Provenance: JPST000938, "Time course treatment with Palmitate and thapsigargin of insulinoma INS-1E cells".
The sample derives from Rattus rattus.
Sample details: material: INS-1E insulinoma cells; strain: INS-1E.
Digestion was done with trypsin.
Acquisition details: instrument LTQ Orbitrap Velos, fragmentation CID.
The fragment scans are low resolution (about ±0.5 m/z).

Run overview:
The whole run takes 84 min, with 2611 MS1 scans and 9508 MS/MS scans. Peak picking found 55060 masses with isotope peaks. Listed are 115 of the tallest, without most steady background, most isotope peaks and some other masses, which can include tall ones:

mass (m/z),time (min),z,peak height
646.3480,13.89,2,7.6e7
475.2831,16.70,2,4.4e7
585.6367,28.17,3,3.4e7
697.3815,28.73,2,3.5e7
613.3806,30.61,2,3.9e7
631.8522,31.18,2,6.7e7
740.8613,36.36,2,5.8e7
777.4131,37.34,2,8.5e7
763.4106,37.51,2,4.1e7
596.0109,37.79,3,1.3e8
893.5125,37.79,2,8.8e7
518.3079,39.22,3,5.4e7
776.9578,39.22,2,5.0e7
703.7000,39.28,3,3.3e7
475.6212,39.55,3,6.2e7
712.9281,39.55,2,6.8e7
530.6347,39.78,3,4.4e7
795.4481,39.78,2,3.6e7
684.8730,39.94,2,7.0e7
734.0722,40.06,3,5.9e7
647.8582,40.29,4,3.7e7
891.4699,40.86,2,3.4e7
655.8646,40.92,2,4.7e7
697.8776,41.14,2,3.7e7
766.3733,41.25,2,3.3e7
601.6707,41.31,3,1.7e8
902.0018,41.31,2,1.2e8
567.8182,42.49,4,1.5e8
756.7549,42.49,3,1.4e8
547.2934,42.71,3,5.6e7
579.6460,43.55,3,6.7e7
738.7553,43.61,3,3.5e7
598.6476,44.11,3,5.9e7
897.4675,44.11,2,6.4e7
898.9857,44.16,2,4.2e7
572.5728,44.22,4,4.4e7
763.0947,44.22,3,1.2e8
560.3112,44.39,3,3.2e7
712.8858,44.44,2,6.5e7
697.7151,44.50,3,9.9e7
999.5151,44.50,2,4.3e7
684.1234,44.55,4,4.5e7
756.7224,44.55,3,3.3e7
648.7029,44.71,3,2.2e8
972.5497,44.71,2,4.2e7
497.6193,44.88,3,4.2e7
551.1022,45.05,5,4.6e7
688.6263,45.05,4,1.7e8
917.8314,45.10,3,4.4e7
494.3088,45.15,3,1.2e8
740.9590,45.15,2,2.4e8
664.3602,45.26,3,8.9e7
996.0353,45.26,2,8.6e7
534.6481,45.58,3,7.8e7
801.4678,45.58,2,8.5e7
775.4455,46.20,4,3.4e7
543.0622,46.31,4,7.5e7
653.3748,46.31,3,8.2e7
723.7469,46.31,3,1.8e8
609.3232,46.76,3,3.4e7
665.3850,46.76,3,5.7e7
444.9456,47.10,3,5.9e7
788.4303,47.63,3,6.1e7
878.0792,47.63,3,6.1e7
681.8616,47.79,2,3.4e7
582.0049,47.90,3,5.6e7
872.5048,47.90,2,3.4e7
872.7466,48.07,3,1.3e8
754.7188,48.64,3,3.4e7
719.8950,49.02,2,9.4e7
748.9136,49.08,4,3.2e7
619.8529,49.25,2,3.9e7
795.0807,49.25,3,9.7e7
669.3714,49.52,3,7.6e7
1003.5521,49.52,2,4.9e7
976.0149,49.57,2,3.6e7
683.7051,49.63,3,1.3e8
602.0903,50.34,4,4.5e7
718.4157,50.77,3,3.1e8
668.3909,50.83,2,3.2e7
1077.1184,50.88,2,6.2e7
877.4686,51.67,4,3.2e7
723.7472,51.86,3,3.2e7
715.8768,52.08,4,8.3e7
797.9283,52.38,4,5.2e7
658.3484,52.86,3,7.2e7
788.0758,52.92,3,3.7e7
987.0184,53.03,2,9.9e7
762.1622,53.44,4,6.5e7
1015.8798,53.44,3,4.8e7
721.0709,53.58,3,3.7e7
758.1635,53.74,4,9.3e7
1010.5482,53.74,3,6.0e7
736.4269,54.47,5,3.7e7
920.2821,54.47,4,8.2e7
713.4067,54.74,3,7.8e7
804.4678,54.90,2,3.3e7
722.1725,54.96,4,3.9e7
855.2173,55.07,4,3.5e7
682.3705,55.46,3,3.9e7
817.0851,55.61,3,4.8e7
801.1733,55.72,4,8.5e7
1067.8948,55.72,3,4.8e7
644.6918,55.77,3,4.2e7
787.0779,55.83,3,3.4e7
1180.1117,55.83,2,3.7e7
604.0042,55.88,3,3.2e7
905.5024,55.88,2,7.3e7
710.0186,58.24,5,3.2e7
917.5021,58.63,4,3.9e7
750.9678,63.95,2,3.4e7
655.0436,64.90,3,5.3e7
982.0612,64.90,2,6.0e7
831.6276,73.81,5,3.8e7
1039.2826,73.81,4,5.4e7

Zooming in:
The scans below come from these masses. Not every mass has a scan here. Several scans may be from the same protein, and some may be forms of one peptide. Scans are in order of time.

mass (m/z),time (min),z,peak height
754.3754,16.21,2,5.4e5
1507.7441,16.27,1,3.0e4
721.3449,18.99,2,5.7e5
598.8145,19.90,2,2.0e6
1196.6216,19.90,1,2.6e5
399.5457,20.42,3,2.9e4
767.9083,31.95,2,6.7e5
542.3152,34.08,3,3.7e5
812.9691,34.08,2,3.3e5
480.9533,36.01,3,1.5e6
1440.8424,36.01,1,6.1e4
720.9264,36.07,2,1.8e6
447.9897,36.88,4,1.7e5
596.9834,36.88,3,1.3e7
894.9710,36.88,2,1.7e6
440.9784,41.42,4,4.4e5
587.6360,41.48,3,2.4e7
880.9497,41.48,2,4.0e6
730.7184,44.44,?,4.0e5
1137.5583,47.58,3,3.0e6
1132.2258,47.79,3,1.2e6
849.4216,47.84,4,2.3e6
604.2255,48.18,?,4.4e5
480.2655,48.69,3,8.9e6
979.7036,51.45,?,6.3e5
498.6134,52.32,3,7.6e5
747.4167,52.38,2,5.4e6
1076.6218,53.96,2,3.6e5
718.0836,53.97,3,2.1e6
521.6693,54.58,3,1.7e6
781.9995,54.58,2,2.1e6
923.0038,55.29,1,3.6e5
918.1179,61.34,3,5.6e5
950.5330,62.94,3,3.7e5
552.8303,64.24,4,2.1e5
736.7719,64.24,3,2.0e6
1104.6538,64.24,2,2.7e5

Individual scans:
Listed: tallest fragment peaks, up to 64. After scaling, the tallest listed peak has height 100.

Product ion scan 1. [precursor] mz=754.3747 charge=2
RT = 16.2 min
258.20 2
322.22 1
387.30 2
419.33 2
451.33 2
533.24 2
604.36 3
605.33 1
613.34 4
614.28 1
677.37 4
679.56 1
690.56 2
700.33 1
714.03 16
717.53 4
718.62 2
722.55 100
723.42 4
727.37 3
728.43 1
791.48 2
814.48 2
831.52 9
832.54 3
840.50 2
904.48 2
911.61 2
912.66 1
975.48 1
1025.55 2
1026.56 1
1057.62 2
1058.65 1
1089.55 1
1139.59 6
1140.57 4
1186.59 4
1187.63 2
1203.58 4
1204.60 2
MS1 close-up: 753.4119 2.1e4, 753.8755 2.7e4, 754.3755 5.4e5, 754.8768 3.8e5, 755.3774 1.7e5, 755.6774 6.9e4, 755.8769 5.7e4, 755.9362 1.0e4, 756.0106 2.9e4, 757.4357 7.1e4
Assignments:
322.22,y2 +M[Oxidation]R
677.37,y5 +PEE
791.48,y6 +N
419.33,b1 +[iTRAQ8plex]-N
533.24,b2 +N
604.36,b3 +A
717.53,b4 +L
831.52,b5 +N
1057.62,b7 +PE
1186.59,b8 +E
605.33,b3 isotope
718.62,b4 isotope
832.54,b5 isotope
1058.65,b7 isotope
1187.63,b8 isotope
Assignment: [iTRAQ8plex]-NNALNPEEM[Oxidation]R [almost certain, 99%]

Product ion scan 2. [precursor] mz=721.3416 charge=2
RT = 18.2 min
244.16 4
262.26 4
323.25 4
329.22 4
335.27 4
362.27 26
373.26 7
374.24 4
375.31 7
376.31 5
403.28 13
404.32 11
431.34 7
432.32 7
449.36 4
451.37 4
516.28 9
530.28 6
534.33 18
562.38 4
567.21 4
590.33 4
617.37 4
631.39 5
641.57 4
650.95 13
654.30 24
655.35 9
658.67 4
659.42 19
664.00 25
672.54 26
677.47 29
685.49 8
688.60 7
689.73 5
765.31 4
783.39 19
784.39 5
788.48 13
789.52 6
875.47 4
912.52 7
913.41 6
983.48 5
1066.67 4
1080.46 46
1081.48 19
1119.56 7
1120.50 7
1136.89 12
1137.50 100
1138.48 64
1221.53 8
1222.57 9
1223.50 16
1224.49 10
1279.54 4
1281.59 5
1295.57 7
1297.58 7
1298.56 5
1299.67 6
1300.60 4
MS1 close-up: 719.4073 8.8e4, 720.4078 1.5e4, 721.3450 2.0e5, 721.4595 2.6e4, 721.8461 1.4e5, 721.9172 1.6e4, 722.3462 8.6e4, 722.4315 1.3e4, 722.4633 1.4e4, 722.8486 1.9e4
Assignments:
567.21,y4
654.30,y5 +S
783.39,y6 +E
912.52,y7 +E
983.48,y8 +A
1080.46,y9 +P
362.27,b1 +[iTRAQ8plex]-G
530.28,b3 +PA
659.42,b4 +E
788.48,b5 +E
875.47,b6 +S
375.31,y2-H2O
765.31,y6-H2O
431.34,a2
631.39,a4
655.35,y5 isotope
784.39,y6 isotope
789.52,b5 isotope
1081.48,y9 isotope
Assignment: [iTRAQ8plex]-GPAEESSSW[Dioxidation]R [more likely than not, 65%]

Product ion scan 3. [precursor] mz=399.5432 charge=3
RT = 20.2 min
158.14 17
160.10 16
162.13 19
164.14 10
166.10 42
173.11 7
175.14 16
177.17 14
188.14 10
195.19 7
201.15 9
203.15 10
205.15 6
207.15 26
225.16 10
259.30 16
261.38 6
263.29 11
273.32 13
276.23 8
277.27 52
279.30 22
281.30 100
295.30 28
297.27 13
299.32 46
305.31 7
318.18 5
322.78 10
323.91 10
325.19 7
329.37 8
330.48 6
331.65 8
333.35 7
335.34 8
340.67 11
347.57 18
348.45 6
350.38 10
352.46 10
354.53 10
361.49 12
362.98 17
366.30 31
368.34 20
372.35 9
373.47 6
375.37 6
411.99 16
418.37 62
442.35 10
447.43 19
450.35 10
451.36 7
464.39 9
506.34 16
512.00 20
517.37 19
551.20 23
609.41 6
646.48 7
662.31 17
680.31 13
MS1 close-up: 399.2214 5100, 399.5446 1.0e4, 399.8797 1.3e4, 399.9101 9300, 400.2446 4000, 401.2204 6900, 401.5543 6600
Assignments:
175.14,y1 +R
335.34,y2 +C[Carbamidomethyl]
464.39,y3 +E
551.20,y4 +S
276.23,y4(2+)
680.31,y5 +E
340.67,y5(2+)
418.37,b1 +[iTRAQ8plex]-L
517.37,b2 +V
646.48,b3 +E
512.00,b6(2+) +SEC[Carbamidomethyl]
158.14,y1-NH3
318.18,y2-NH3
Assignment: [iTRAQ8plex]-LVESEC[Carbamidomethyl]R [highly likely, 85%]

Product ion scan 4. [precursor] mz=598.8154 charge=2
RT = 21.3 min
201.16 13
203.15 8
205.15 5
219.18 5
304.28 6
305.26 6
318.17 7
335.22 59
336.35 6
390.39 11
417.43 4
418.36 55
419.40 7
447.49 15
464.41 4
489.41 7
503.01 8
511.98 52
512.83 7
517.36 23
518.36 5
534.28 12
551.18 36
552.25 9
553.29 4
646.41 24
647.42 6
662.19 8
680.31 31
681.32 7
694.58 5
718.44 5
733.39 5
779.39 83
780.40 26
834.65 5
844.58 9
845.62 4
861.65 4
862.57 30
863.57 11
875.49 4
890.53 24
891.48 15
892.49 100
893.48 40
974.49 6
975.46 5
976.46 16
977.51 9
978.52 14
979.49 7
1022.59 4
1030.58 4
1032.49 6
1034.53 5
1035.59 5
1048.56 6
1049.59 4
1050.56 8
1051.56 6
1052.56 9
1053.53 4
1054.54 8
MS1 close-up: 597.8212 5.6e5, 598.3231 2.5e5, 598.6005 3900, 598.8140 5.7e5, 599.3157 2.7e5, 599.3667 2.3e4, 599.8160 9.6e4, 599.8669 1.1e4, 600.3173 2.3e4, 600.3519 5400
The same neutral mass as scan 3, at another charge. Shared peaks include scan 3's b1, b2, b3, y2, y4 and y5.
Assignments:
335.22,y2 +C[Carbamidomethyl]R
551.18,y4 +SE
680.31,y5 +E
779.39,y6 +V
418.36,b1 +[iTRAQ8plex]-L
517.36,b2 +V
646.41,b3 +E
733.39,b4 +S
862.57,b5 +E
1022.59,b6 +C[Carbamidomethyl]
318.17,y2-NH3
534.28,y4-NH3
844.58,b5-H2O
390.39,a1
489.41,a2
419.40,b1 isotope
518.36,b2 isotope
552.25,y4 isotope
647.42,b3 isotope
681.32,y5 isotope
780.40,y6 isotope
845.62,b5-H2O isotope
863.57,b5 isotope
Assignment: [iTRAQ8plex]-LVESEC[Carbamidomethyl]R [highly likely, 90%]

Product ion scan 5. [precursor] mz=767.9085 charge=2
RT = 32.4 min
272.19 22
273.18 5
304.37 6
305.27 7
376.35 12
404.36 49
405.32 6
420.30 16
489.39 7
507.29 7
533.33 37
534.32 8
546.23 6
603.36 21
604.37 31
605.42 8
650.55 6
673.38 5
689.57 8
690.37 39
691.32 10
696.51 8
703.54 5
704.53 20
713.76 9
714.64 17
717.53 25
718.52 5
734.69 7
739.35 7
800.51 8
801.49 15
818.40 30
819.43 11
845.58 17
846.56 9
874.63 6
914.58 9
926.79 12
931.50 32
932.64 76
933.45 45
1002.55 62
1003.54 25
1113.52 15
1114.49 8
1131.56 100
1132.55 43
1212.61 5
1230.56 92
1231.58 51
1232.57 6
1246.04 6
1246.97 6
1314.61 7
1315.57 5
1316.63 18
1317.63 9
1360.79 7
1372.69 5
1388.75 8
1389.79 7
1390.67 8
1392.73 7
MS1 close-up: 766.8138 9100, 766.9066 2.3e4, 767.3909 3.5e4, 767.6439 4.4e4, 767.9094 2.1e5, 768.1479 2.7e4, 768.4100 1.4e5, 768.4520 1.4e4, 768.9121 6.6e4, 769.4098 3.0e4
Assignments:
304.37,y2 +ER
489.39,y4 +GQ
546.23,y5 +G
603.36,y6 +G
690.37,y7 +S
818.40,y8 +Q
931.50,y9 +L
1002.55,y10 +A
1131.56,y11 +E
404.36,b1 +[iTRAQ8plex]-V
533.33,b2 +E
604.37,b3 +A
717.53,b4 +L
845.58,b5 +Q
932.64,b6 +S
1360.79,b11
673.38,y7-NH3
800.51,y8-H2O
801.49,y8-NH3
1113.52,y11-H2O
914.58,b6-H2O
376.35,a1
689.57,a4
405.32,b1 isotope
534.32,b2 isotope
605.42,b3 isotope
691.32,y7 isotope
718.52,b4 isotope
819.43,y8 isotope
846.56,b5 isotope
933.45,b6 isotope
1003.54,y10 isotope
1114.49,y11-H2O isotope
1132.55,y11 isotope
Assignment: [iTRAQ8plex]-VEALQSGGGQER [almost certain, 99%]

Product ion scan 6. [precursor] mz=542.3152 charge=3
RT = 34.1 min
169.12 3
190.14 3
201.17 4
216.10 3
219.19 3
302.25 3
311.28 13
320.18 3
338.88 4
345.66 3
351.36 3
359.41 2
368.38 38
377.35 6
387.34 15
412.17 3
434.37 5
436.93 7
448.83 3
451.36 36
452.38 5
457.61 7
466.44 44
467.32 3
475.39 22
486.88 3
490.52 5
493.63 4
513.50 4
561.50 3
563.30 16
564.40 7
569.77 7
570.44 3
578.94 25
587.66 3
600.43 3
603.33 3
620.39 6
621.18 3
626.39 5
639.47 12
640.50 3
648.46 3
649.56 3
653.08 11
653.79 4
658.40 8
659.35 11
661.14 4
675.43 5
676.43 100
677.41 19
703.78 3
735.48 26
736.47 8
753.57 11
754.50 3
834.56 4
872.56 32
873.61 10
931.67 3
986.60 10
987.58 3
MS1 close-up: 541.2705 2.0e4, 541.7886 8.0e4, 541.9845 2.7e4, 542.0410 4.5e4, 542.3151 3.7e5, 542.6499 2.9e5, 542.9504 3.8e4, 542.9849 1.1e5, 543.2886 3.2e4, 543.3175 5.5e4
Assignments:
451.36,y1 +K[iTRAQ8plex]
639.47,y3 +TS
753.57,y4 +N
377.35,y4(2+)
475.39,y6(2+) +PV
563.30,b2 +[iTRAQ8plex]-EE
676.43,b3 +L
387.34,b4(2+) +P
872.56,b5 +V
436.93,b5(2+)
986.60,b6 +N
735.48,y4-H2O
368.38,y4-H2O(2+)
834.56,y5-H2O
466.44,y6-H2O(2+)
658.40,b3-H2O
659.35,b3-NH3
578.94,b8-H2O(2+)
648.46,a3
452.38,y1 isotope
564.40,b2 isotope
640.50,y3 isotope
677.41,b3 isotope
736.47,y4-H2O isotope
754.50,y4 isotope
873.61,b5 isotope
987.58,b6 isotope
Assignment: [iTRAQ8plex]-EELPVNTSK[iTRAQ8plex] [almost certain, 99%]

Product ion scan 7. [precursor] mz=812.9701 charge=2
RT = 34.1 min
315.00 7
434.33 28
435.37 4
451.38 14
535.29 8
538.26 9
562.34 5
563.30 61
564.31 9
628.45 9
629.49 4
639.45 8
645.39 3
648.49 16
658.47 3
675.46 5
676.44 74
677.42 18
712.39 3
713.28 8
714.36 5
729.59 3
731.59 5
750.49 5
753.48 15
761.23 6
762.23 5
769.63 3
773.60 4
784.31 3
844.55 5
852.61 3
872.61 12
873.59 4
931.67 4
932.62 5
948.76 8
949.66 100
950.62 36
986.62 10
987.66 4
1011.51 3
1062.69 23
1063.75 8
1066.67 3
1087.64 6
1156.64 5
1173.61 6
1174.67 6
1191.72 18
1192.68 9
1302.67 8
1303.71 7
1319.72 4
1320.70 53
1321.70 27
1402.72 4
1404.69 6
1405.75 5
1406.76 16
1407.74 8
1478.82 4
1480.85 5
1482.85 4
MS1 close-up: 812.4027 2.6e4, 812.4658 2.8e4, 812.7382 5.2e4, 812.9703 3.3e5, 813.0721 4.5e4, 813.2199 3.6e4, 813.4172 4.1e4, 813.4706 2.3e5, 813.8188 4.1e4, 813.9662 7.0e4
The same neutral mass as scan 6, at another charge and at about the same time. Shared peaks include scan 6's b2, b3, b5, b6, y1, y3 and y4.
Assignments:
451.38,y1 +K[iTRAQ8plex]
538.26,y2 +S
639.45,y3 +T
753.48,y4 +N
852.61,y5 +V
949.66,y6 +P
1062.69,y7 +L
1191.72,y8 +E
434.33,b1 +[iTRAQ8plex]-E
563.30,b2 +E
676.44,b3 +L
773.60,b4 +P
872.61,b5 +V
986.62,b6 +N
1087.64,b7 +T
931.67,y6-H2O
932.62,y6-NH3
658.47,b3-H2O
1156.64,b8-H2O
535.29,a2
648.49,a3
844.55,a5
435.37,b1 isotope
564.31,b2 isotope
677.42,b3 isotope
873.59,b5 isotope
950.62,y6 isotope
987.66,b6 isotope
1063.75,y7 isotope
1192.68,y8 isotope
Assignment: [iTRAQ8plex]-EELPVNTSK[iTRAQ8plex] [almost certain, 99%]

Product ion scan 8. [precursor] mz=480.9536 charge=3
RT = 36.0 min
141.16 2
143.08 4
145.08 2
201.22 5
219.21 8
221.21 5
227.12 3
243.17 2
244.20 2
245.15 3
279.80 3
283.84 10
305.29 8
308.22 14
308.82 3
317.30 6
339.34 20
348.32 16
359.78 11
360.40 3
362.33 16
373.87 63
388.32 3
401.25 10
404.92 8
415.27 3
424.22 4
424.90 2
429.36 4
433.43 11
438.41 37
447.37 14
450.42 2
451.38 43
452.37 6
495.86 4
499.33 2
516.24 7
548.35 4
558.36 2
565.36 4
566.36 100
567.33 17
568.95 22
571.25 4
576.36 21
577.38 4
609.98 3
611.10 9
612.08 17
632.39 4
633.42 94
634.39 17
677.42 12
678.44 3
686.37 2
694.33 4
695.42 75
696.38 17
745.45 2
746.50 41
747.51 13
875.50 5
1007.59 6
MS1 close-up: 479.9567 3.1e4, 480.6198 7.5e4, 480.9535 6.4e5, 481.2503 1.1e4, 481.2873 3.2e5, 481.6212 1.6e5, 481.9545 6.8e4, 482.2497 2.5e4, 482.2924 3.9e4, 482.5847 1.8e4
Assignments:
451.38,y1 +K[iTRAQ8plex]
566.36,y2 +D
283.84,y2(2+)
695.42,y3 +E
348.32,y3(2+)
404.92,y4(2+) +I
433.43,y5(2+) +G
362.33,b1 +[iTRAQ8plex]-G
576.36,b3 +IT
633.42,b4 +G
317.30,b4(2+)
746.50,b5 +I
373.87,b5(2+)
875.50,b6 +E
438.41,b6(2+)
495.86,b7(2+) +D
677.42,y3-H2O
558.36,b3-H2O
308.22,b4-H2O(2+)
447.37,a2
452.37,y1 isotope
567.33,y2 isotope
577.38,b3 isotope
634.39,b4 isotope
696.38,y3 isotope
747.51,b5 isotope
Assignment: [iTRAQ8plex]-GITGIEDK[iTRAQ8plex] [almost certain, 99%]

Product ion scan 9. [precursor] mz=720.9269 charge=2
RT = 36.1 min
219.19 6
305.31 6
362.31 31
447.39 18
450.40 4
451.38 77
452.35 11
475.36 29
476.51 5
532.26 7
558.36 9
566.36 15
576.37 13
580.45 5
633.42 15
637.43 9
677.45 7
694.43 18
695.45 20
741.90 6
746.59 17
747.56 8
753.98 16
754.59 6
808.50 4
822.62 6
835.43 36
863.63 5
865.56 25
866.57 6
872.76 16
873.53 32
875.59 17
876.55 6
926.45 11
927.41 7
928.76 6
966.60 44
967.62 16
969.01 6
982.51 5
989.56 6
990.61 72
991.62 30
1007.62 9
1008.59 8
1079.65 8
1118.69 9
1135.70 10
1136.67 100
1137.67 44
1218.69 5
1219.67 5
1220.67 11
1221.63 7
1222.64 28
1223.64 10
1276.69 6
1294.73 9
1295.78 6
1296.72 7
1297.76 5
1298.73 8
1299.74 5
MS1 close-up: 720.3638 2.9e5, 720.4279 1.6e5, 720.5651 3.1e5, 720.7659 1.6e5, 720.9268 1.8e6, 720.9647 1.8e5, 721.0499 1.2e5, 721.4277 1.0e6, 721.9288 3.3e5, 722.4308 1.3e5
Same neutral mass as scan 8, at another charge and at about the same time. Recurring here: scan 8's b1, b3, b4, b5, b6, y1, y2 and y3.
Assignments:
451.38,y1 +K[iTRAQ8plex]
566.36,y2 +D
695.45,y3 +E
808.50,y4 +I
865.56,y5 +G
966.60,y6 +T
1079.65,y7 +I
362.31,b1 +[iTRAQ8plex]-G
475.36,b2 +I
576.37,b3 +T
633.42,b4 +G
746.59,b5 +I
875.59,b6 +E
990.61,b7 +D
677.45,y3-H2O
558.36,b3-H2O
447.39,a2
452.35,y1 isotope
476.51,b2 isotope
747.56,b5 isotope
866.57,y5 isotope
876.55,b6 isotope
967.62,y6 isotope
991.62,b7 isotope
Assignment: [iTRAQ8plex]-GITGIEDK[iTRAQ8plex] [almost certain, 99%]

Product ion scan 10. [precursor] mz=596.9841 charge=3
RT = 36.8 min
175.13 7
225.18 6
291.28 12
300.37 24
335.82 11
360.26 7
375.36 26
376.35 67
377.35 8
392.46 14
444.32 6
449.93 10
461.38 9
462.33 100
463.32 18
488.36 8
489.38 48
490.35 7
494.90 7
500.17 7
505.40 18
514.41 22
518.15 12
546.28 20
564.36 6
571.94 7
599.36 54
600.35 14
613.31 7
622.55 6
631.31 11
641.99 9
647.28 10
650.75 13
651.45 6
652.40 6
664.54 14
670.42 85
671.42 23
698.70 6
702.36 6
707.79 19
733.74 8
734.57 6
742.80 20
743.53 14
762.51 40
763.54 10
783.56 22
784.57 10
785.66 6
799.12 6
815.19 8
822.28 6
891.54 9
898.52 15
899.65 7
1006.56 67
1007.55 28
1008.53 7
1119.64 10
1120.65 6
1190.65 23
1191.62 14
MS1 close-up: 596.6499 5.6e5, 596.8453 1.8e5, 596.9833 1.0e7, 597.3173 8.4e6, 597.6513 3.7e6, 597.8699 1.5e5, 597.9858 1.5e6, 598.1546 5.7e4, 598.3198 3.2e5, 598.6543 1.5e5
Assignments:
175.13,y1 +R
375.36,y3 +SI
462.33,y4 +S
599.36,y5 +H
670.42,y6 +A
335.82,y6(2+)
783.56,y7 +L
392.46,y7(2+)
898.52,y8 +D
449.93,y8(2+)
514.41,y9(2+) +E
571.94,y10(2+) +D
622.55,y11(2+) +T
650.75,y12(2+) +G
376.35,b1 +[iTRAQ8plex]-A
489.38,b2 +I
546.28,b3 +G
762.51,b5 +TD
891.54,b6 +E
1006.56,b7 +D
1119.64,b8 +L
1190.65,b9 +A
664.54,b10(2+) +H
444.32,y4-H2O
652.40,y6-H2O
505.40,y9-H2O(2+)
613.31,y11-H2O(2+)
641.99,y12-H2O(2+)
494.90,b7-H2O(2+)
799.12,b13-H2O(2+)
461.38,a2
300.37,y5(2+) or y8(3+)
707.79,b11(2+) or y13(2+)
377.35,b1 isotope
463.32,y4 isotope
490.35,b2 isotope
600.35,y5 isotope
671.42,y6 isotope
763.54,b5 isotope
784.57,y7 isotope
899.65,y8 isotope
1007.55,b7 isotope
1120.65,b8 isotope
1191.62,b9 isotope
Assignment: [iTRAQ8plex]-AIGTDEDLAHSSIR [almost certain, 99%]

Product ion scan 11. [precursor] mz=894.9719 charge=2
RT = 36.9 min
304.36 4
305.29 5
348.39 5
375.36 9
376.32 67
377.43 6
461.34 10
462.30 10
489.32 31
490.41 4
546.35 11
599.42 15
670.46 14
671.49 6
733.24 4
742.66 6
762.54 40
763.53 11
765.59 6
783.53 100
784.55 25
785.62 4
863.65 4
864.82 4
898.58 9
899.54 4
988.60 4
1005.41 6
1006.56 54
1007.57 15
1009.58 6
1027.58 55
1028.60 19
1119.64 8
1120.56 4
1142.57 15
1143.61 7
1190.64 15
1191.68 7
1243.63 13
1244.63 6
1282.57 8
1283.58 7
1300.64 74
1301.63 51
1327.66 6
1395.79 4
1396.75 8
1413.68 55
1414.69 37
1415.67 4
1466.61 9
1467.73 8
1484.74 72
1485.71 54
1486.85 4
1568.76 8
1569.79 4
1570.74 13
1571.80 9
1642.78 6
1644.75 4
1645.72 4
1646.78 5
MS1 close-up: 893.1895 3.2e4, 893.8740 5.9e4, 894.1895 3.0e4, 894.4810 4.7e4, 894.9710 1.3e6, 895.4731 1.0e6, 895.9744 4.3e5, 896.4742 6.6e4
Same neutral mass as scan 10, at another charge and at about the same time. Recurring here: scan 10's b8, b9, y3, y4, y5, y6, y7 and y8.
Assignments:
375.36,y3 +SIR
462.30,y4 +S
599.42,y5 +H
670.46,y6 +A
783.53,y7 +L
898.58,y8 +D
1027.58,y9 +E
1142.57,y10 +D
1243.63,y11 +T
1300.64,y12 +G
1413.68,y13 +I
376.32,b1 +[iTRAQ8plex]-A
489.32,b2 +I
546.35,b3 +G
762.54,b5 +TD
1006.56,b7 +ED
1119.64,b8 +L
1190.64,b9 +A
1327.66,b10 +H
765.59,y7-H2O
1009.58,y9-H2O
1282.57,y12-H2O
1395.79,y13-H2O
988.60,b7-H2O
348.39,a1
461.34,a2
863.65,a6
377.43,b1 isotope
490.41,b2 isotope
671.49,y6 isotope
763.53,b5 isotope
784.55,y7 isotope
899.54,y8 isotope
1007.57,b7 isotope
1028.60,y9 isotope
1120.56,b8 isotope
1143.61,y10 isotope
1191.68,b9 isotope
1244.63,y11 isotope
1301.63,y12 isotope
Assignment: [iTRAQ8plex]-AIGTDEDLAHSSIR [almost certain, 99%]

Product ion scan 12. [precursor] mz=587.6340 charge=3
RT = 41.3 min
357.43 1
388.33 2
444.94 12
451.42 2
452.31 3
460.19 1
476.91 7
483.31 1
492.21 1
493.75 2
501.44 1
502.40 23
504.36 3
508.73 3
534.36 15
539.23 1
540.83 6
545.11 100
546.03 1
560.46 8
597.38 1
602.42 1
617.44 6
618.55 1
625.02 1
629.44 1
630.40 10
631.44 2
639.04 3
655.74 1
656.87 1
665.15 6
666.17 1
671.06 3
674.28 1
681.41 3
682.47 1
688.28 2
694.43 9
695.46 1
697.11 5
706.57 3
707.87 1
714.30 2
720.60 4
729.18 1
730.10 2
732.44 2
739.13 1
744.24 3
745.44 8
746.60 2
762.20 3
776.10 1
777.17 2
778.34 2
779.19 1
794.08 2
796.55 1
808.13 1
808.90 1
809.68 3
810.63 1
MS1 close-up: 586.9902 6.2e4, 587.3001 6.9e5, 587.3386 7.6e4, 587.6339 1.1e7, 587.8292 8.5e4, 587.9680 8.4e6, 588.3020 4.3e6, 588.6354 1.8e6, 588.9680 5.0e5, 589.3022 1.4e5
Assignments:
681.41,y5
476.91,y7(2+) +RD
534.36,y8(2+) +D
452.31,b1 +[iTRAQ8plex]-M[Oxidation]
694.43,b3 +LE
540.83,b6(2+) +DRD
671.06,b8(2+) +LF
720.60,b9(2+) +V
682.47,y5 isotope
695.46,b3 isotope
Assignment: [iTRAQ8plex]-M[Oxidation]LEDRDLFVM[Oxidation]R [almost certain, 99%]

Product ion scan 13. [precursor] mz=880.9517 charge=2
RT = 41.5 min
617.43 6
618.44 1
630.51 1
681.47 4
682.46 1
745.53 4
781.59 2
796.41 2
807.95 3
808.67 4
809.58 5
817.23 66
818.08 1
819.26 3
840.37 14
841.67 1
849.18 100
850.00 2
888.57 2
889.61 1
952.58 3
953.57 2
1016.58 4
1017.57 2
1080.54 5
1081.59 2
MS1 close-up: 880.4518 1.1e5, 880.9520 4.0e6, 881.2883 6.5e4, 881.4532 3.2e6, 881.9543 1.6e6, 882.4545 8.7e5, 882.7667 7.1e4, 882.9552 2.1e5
Assignments:
681.47,y5
952.58,y7 +RD
809.58,b4
1080.54,b6 +RD
682.46,y5 isotope
953.57,y7 isotope
1081.59,b6 isotope
Assignment: [iTRAQ8plex]-M[Oxidation]LEDRDLFVM[Oxidation]R [highly likely, 90%]

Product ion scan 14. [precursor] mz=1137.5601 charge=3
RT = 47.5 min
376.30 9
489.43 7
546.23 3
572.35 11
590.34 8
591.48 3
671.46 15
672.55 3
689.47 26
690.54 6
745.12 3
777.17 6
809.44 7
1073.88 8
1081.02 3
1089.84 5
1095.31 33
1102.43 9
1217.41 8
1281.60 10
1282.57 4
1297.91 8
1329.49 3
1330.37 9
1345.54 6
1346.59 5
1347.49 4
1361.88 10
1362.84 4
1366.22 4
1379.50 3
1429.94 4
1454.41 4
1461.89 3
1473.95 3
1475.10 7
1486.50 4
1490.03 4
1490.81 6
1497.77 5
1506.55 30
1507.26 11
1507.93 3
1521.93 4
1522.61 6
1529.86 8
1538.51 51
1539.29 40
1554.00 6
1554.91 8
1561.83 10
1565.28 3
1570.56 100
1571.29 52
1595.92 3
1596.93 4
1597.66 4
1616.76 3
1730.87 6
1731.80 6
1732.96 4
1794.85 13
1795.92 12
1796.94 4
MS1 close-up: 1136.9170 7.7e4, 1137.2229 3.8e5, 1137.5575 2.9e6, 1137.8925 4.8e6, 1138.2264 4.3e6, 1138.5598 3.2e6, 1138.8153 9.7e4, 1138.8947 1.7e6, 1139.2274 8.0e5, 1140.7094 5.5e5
Assignments: no assignments
Assignment: none found

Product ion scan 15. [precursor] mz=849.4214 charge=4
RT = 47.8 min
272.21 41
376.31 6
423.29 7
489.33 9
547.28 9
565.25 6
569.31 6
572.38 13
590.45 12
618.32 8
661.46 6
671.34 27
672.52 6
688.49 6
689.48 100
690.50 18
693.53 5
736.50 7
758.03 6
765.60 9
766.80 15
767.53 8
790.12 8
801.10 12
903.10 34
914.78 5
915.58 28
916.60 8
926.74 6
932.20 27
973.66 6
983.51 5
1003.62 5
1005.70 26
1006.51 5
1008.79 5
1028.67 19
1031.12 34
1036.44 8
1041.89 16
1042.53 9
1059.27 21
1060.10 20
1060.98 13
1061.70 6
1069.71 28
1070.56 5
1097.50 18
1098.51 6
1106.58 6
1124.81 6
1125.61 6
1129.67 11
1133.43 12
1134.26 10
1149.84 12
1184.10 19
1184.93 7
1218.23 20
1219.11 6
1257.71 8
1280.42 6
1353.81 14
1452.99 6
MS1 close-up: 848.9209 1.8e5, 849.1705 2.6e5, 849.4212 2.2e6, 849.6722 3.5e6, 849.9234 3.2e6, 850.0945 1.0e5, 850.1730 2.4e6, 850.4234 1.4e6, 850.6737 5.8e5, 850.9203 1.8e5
Assignments:
272.21,y2 +PR
547.28,y4 +C[Carbamidomethyl]D
618.32,y5 +A
801.10,y11(2+)
932.20,y13(2+) +FD
1005.70,y14(2+) +M[Oxidation]
1069.71,y15(2+) +Q
1133.43,y16(2+) +Q
1184.10,y17(2+) +T
903.10,y20(3+) +PEL
376.31,b1 +[iTRAQ8plex]-A
489.33,b2 +L
590.45,b3 +T
915.58,b6 +VPE
1028.67,b7 +L
1129.67,b8 +T
1257.71,b9 +Q
1280.42,b17(2+)
671.34,y6-H2O
572.38,b3-H2O
661.46,a4
689.48,b4 or y6
1353.81,y20(2+) or b18(2+)
672.52,y6-H2O isotope
916.60,b6 isotope
Assignment: [iTRAQ8plex]-ALTVPELTQQM[Oxidation]FDSK[iTRAQ8plex]NMM[Oxidation]AAC[Carbamidomethyl]DPR [about even, 55%] / [iTRAQ8plex]-ALTVPELTQQM[Oxidation]FDSK[iTRAQ8plex]NM[Oxidation]MAAC[Carbamidomethyl]DPR [less likely, 35%]
The doubt is over which residue is modified.

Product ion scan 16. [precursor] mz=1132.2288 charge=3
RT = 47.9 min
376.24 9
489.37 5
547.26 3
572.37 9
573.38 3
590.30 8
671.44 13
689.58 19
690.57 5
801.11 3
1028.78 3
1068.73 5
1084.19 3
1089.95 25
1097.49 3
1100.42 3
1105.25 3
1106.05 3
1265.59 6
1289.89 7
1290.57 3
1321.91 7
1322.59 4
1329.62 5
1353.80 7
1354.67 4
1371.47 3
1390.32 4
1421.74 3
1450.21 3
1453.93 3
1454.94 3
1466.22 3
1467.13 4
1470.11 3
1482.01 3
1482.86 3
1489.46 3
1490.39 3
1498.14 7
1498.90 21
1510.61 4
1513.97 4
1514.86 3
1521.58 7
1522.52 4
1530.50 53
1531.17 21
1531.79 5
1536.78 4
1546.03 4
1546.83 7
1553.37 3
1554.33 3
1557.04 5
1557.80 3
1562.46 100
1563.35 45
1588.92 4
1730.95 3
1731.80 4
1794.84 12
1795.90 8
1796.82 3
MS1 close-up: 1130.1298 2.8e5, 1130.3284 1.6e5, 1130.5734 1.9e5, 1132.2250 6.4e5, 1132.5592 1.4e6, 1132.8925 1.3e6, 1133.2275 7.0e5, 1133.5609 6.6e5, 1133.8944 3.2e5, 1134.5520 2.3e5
Assignments:
547.26,y4
801.11,y11(2+)
1453.93,y22(2+)
376.24,b1 +[iTRAQ8plex]-A
489.37,b2 +L
590.30,b3 +T
689.58,b4 +V
1028.78,b7 +PEL
1794.84,b13
1562.46,b22(2+)
572.37,b3-H2O
671.44,b4-H2O or y6-H2O
573.38,b3-H2O isotope
690.57,b4 isotope
1795.90,b13 isotope
Assignment: [iTRAQ8plex]-ALTVPELTQQM[Oxidation]FDSK[iTRAQ8plex]NMM[Oxidation]AAC[Carbamidomethyl]DPR [less likely, 30%] / [iTRAQ8plex]-ALTVPELTQQM[Oxidation]FDSK[iTRAQ8plex]NM[Oxidation]MAAC[Carbamidomethyl]DPR [less likely, 30%] / [iTRAQ8plex]-ALTVPELTQQMFDSK[iTRAQ8plex]NM[Oxidation]M[Oxidation]AAC[Carbamidomethyl]DPR [less likely, 30%]
The doubt is over which residue is modified.

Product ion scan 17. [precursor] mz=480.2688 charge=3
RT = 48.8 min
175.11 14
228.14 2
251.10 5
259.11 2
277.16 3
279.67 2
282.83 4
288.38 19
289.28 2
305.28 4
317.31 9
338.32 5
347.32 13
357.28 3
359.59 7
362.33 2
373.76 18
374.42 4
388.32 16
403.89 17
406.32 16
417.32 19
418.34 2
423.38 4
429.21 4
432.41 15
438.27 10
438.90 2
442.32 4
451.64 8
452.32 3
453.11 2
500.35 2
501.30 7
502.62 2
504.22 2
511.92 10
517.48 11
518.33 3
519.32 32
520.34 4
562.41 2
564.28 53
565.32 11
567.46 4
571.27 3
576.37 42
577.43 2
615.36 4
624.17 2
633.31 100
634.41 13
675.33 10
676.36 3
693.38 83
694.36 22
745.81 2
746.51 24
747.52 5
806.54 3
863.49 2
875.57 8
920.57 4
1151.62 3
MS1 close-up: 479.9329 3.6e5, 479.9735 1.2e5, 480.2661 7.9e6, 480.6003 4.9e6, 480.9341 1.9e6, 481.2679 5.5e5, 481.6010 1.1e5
Assignments:
175.11,y1 +R
288.38,y2 +L
417.32,y3 +E
564.28,y4 +M[Oxidation]
282.83,y4(2+)
693.38,y5 +E
347.32,y5(2+)
806.54,y6 +L
403.89,y6(2+)
863.49,y7 +G
432.41,y7(2+)
920.57,y8 +G
517.48,y9(2+) +L
406.32,b1 +[iTRAQ8plex]-T
519.32,b2 +L
317.31,b4(2+) +GG
746.51,b5 +L
373.76,b5(2+)
875.57,b6 +E
438.27,b6(2+)
511.92,b7(2+) +M[Oxidation]
1151.62,b8 +E
675.33,y5-H2O
501.30,b2-H2O
615.36,b4-H2O
567.46,b8-H2O(2+)
576.37,b3 or b8(2+)
633.31,b9(2+) or b4
418.34,y3 isotope
520.34,b2 isotope
565.32,y4 isotope
694.36,y5 isotope
747.52,b5 isotope
Assignment: [iTRAQ8plex]-TLGGLEM[Oxidation]ELR [almost certain, 99%]

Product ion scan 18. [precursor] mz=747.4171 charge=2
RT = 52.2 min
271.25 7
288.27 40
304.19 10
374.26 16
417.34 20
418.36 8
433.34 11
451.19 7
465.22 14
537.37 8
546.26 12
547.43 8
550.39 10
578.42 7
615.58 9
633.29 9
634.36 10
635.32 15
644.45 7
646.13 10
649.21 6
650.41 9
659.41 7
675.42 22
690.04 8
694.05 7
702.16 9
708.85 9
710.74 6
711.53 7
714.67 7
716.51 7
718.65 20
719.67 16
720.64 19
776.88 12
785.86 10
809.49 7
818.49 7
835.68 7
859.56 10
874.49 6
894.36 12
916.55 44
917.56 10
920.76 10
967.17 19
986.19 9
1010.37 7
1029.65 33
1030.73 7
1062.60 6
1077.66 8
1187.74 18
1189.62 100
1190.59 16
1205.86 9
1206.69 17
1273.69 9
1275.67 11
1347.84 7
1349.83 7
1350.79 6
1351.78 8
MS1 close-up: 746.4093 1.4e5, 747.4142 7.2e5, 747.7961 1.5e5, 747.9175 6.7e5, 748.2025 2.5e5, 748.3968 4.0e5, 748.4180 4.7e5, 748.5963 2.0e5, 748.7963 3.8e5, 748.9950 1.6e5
Assignments:
288.27,y2 +LR
417.34,y3 +E
546.26,y4 +E
659.41,y5 +L
859.56,y7 +IS
916.55,y8 +G
1029.65,y9 +L
465.22,b1 +[iTRAQ8plex]-C[Carbamidomethyl]
578.42,b2 +L
635.32,b3 +G
835.68,b5 +IS
1077.66,b7 +LE
1206.69,b8 +E
271.25,y2-NH3
818.49,b5-NH3
550.39,a2
418.36,y3 isotope
917.56,y8 isotope
1030.73,y9 isotope
Assignment: [iTRAQ8plex]-C[Carbamidomethyl]LGISLEELR [almost certain, 99%]

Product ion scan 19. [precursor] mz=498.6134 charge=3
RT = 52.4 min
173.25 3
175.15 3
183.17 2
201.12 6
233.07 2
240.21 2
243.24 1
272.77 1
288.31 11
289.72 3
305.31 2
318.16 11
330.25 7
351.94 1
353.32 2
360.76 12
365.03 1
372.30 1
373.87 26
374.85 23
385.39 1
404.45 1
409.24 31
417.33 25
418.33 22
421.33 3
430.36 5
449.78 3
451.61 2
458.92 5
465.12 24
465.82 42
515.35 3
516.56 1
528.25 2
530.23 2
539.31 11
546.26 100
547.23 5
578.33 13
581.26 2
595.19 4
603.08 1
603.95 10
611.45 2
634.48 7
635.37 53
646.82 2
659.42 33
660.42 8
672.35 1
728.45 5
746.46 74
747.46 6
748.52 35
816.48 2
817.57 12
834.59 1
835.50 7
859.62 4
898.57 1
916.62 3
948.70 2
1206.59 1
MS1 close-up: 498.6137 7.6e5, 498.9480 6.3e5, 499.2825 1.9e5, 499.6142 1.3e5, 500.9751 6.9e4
Same neutral mass as scan 18, at another charge and at about the same time. The peaks in common include scan 18's b3, b5, y2, y3, y4, y5, y7 and y8.
Assignments:
175.15,y1 +R
288.31,y2 +L
417.33,y3 +E
546.26,y4 +E
659.42,y5 +L
330.25,y5(2+)
746.46,y6 +S
373.87,y6(2+)
859.62,y7 +I
430.36,y7(2+)
916.62,y8 +G
458.92,y8(2+)
515.35,y9(2+) +L
578.33,b2 +[iTRAQ8plex]-C[Carbamidomethyl]L
289.72,b2(2+)
635.37,b3 +G
318.16,b3(2+)
748.52,b4 +I
835.50,b5 +S
539.31,b7(2+) +LE
603.95,b8(2+) +E
728.45,y6-H2O
421.33,y7-H2O(2+)
449.78,y8-H2O(2+)
817.57,b5-H2O
409.24,b5-H2O(2+)
465.82,b6-H2O(2+)
547.23,y4 isotope
747.46,y6 isotope
Assignment: [iTRAQ8plex]-C[Carbamidomethyl]LGISLEELR [almost certain, 99%]

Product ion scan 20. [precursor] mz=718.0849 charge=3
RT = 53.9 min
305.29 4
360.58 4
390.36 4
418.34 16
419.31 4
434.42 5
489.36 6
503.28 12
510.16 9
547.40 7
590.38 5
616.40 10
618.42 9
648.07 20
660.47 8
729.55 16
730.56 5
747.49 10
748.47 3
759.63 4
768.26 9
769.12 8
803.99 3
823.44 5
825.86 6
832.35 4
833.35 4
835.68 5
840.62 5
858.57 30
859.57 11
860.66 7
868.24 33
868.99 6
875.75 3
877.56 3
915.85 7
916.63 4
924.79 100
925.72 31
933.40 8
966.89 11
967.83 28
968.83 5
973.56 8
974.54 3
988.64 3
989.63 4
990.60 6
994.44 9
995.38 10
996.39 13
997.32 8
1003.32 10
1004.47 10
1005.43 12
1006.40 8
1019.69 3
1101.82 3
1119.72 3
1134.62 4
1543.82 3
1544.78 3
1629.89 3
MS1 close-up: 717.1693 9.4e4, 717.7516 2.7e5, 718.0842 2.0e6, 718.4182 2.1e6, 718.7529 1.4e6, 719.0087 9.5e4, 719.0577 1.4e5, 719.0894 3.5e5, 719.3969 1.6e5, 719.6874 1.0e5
Assignments:
503.28,y4
616.40,y5 +L
729.55,y6 +L
858.57,y7 +E
973.56,y8 +D
768.26,y10(2+) +EK[iTRAQ8plex]
868.24,y12(2+) +AE
418.34,b1 +[iTRAQ8plex]-L
489.36,b2 +A
618.42,b3 +E
747.49,b4 +E
648.07,b6(2+) +K[iTRAQ8plex]D
989.63,b12(2+)
840.62,y7-H2O
390.36,a1
419.31,b1 isotope
730.56,y6 isotope
748.47,b4 isotope
859.57,y7 isotope
974.54,y8 isotope
Assignment: [iTRAQ8plex]-LAEEK[iTRAQ8plex]DELLSQIR [almost certain, 99%]

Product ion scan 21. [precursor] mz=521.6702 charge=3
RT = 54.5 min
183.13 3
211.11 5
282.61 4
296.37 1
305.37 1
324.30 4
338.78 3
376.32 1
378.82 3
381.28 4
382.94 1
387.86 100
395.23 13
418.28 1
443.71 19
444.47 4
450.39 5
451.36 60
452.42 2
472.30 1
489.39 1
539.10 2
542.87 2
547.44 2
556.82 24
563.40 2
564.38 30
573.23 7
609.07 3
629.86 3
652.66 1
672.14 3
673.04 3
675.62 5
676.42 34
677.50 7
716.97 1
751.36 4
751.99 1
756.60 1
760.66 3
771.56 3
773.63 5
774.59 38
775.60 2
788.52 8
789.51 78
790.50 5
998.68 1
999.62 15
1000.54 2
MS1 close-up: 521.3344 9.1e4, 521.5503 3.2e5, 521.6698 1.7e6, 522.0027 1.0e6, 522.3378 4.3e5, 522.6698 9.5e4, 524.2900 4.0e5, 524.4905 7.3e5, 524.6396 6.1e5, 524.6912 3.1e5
Assignments:
451.36,y1 +K[iTRAQ8plex]
564.38,y2 +I
774.59,y4 +PL
387.86,y4(2+)
418.28,b1 +[iTRAQ8plex]-L
676.42,b3 +EE
789.51,b4 +I
395.23,b4(2+)
443.71,b5(2+) +P
999.62,b6 +L
556.82,b7(2+) +I
771.56,b4-H2O
452.42,y1 isotope
775.60,y4 isotope
790.50,b4 isotope
1000.54,b6 isotope
Assignment: [iTRAQ8plex]-LEEIPLIK[iTRAQ8plex] [almost certain, 98%]

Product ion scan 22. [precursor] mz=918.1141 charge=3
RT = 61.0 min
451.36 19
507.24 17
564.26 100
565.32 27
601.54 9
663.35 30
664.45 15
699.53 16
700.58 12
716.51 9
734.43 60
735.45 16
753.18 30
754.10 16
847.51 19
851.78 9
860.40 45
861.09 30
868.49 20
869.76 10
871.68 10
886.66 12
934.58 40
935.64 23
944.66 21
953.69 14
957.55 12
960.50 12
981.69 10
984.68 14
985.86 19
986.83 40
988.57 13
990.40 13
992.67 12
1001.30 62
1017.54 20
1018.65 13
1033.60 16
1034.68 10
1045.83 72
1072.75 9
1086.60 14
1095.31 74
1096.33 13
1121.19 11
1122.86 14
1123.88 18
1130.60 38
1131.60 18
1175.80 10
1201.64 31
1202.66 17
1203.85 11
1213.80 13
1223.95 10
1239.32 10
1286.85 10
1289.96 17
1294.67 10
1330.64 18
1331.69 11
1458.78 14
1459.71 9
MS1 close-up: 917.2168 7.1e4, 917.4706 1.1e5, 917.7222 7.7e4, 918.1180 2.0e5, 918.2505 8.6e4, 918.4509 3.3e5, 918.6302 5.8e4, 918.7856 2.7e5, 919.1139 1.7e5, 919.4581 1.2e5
Assignments:
507.24,y4
564.26,y5 +G
663.35,y6 +V
734.43,y7 +A
847.51,y8 +I
934.58,y9 +S
1033.60,y10 +V
1294.67,y12 +NM[Oxidation]
868.49,y16(2+)
1017.54,b5
1130.60,b6 +I
1201.64,b7 +A
1330.64,b8 +E
1458.78,b9 +Q
860.40,b11(2+) +NM[Oxidation]
953.69,b13(2+) +VS
1045.83,b15(2+) +IA
1095.31,b16(2+) +V
1123.88,b17(2+) +G
1239.32,b19(2+) +C[Carbamidomethyl]A
1289.96,b20(2+) +T
944.66,b13-H2O(2+)
1001.30,b14-H2O(2+)
664.45,y6 isotope
735.45,y7 isotope
935.64,y9 isotope
1018.65,b5 isotope
1034.68,y10 isotope
1131.60,b6 isotope
1202.66,b7 isotope
1331.69,b8 isotope
1459.71,b9 isotope
Assignment: [iTRAQ8plex]-FIEC[Carbamidomethyl]YIAEQNM[Oxidation]VSIAVGC[Carbamidomethyl]ATR [almost certain, 99%]

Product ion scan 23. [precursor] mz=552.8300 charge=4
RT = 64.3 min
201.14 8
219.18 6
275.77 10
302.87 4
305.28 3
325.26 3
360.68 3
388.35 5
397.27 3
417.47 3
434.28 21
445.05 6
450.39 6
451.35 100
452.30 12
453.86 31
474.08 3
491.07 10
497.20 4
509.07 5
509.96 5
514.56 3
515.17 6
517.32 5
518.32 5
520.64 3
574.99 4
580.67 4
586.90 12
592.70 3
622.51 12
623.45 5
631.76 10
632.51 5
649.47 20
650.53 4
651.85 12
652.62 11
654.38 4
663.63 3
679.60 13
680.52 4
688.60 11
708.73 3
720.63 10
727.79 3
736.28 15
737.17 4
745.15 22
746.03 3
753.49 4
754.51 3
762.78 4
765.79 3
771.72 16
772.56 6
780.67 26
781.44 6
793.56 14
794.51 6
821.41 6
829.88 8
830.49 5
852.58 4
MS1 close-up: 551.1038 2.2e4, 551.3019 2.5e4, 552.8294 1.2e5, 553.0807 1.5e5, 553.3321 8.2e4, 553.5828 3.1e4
Assignments:
451.35,y1 +K[iTRAQ8plex]
275.77,y2(2+) +V
649.47,y3 +V
720.63,y4 +A
651.85,y9(2+)
708.73,y10(2+) +L
765.79,y11(2+) +N
434.28,b1 +[iTRAQ8plex]-E
622.51,b3 +TS
793.56,b5 +GN
453.86,b6(2+) +L
688.60,b10(2+)
745.15,b11(2+) +L
780.67,b12(2+) +A
736.28,b11-H2O(2+)
771.72,b12-H2O(2+)
631.76,b9(2+) or y3-H2O
679.60,b4 or b10-H2O(2+)
452.30,y1 isotope
623.45,b3 isotope
650.53,y3 isotope
794.51,b5 isotope
Assignment: [iTRAQ8plex]-ETSGNLENLLLAVVK[iTRAQ8plex] [almost certain, 99%]

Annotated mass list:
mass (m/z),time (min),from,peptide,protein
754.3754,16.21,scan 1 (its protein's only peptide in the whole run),[iTRAQ8plex]-NNALNPEEM[Oxidation]R,Kpna6 (rests on one peptide)
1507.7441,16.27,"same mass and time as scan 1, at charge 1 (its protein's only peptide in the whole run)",[iTRAQ8plex]-NNALNPEEM[Oxidation]R,Kpna6 (rests on one peptide)
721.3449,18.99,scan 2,[iTRAQ8plex]-GPAEESSSW[Dioxidation]R (uncertain),"Eif3a, if the peptide is right"
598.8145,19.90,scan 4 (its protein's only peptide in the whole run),[iTRAQ8plex]-LVESEC[Carbamidomethyl]R,Txndc17 (rests on one peptide)
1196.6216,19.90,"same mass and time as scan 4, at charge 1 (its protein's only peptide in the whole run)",[iTRAQ8plex]-LVESEC[Carbamidomethyl]R,Txndc17 (rests on one peptide)
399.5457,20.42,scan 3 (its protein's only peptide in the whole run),[iTRAQ8plex]-LVESEC[Carbamidomethyl]R,Txndc17 (rests on one peptide)
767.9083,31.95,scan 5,[iTRAQ8plex]-VEALQSGGGQER,Nfs1
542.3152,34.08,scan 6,[iTRAQ8plex]-EELPVNTSK[iTRAQ8plex],Mtdh
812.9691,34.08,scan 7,[iTRAQ8plex]-EELPVNTSK[iTRAQ8plex],Mtdh
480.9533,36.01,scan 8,[iTRAQ8plex]-GITGIEDK[iTRAQ8plex],Tkt
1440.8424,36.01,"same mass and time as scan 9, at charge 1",[iTRAQ8plex]-GITGIEDK[iTRAQ8plex],Tkt
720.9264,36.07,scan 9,[iTRAQ8plex]-GITGIEDK[iTRAQ8plex],Tkt
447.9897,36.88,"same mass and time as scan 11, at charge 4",[iTRAQ8plex]-AIGTDEDLAHSSIR,Nfs1
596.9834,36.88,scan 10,[iTRAQ8plex]-AIGTDEDLAHSSIR,Nfs1
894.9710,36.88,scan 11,[iTRAQ8plex]-AIGTDEDLAHSSIR,Nfs1
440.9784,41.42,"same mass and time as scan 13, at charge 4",[iTRAQ8plex]-M[Oxidation]LEDRDLFVM[Oxidation]R,Eif3a
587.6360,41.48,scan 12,[iTRAQ8plex]-M[Oxidation]LEDRDLFVM[Oxidation]R,Eif3a
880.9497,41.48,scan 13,[iTRAQ8plex]-M[Oxidation]LEDRDLFVM[Oxidation]R,Eif3a
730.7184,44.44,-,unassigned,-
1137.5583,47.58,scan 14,unassigned,-
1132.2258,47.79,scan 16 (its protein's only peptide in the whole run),[iTRAQ8plex]-ALTVPELTQQM[Oxidation]FDSK[iTRAQ8plex]NMM[Oxidation]AAC[Carbamidomethyl]DPR (site uncertain),Tubb2b (or a close relative) (rests on one peptide)
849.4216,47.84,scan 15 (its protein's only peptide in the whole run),[iTRAQ8plex]-ALTVPELTQQM[Oxidation]FDSK[iTRAQ8plex]NMM[Oxidation]AAC[Carbamidomethyl]DPR (site uncertain),Tubb2b (or a close relative) (rests on one peptide)
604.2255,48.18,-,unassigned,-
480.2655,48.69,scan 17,[iTRAQ8plex]-TLGGLEM[Oxidation]ELR,Hyou1
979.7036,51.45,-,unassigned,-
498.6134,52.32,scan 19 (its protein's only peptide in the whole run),[iTRAQ8plex]-C[Carbamidomethyl]LGISLEELR,Galk2 (rests on one peptide)
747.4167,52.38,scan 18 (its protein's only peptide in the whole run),[iTRAQ8plex]-C[Carbamidomethyl]LGISLEELR,Galk2 (rests on one peptide)
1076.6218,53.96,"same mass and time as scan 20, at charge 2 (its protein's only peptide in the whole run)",[iTRAQ8plex]-LAEEK[iTRAQ8plex]DELLSQIR,Lrrfip2 (rests on one peptide)
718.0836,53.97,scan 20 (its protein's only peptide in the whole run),[iTRAQ8plex]-LAEEK[iTRAQ8plex]DELLSQIR,Lrrfip2 (rests on one peptide)
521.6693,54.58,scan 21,[iTRAQ8plex]-LEEIPLIK[iTRAQ8plex],Eif3a
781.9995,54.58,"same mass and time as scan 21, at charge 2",[iTRAQ8plex]-LEEIPLIK[iTRAQ8plex],Eif3a
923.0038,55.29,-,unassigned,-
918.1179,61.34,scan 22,[iTRAQ8plex]-FIEC[Carbamidomethyl]YIAEQNM[Oxidation]VSIAVGC[Carbamidomethyl]ATR,Tkt
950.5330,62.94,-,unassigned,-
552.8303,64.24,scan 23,[iTRAQ8plex]-ETSGNLENLLLAVVK[iTRAQ8plex],Anxa5
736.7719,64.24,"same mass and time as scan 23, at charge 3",[iTRAQ8plex]-ETSGNLENLLLAVVK[iTRAQ8plex],Anxa5
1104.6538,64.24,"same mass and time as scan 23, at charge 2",[iTRAQ8plex]-ETSGNLENLLLAVVK[iTRAQ8plex],Anxa5

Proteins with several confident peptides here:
- Scans 5, 10 and 11: 2 peptides of Cysteine desulfurase (Nfs1, Q99P39, Rattus norvegicus). These scans cover residues 272-283 and 388-401 of its 451 residues.
- Scans 8, 9 and 22: 2 peptides of Transketolase (Tkt, P50137, Rattus norvegicus). These scans cover residues 247-254 and 359-379 of its 623 residues.
- Scans 12, 13 and 21: 2 peptides of Eukaryotic translation initiation factor 3 subunit A (Eif3a, Q1JU68, Rattus norvegicus). These scans cover residues 704-711 and 753-763 of its 1354 residues. Scan 2 may belong here too.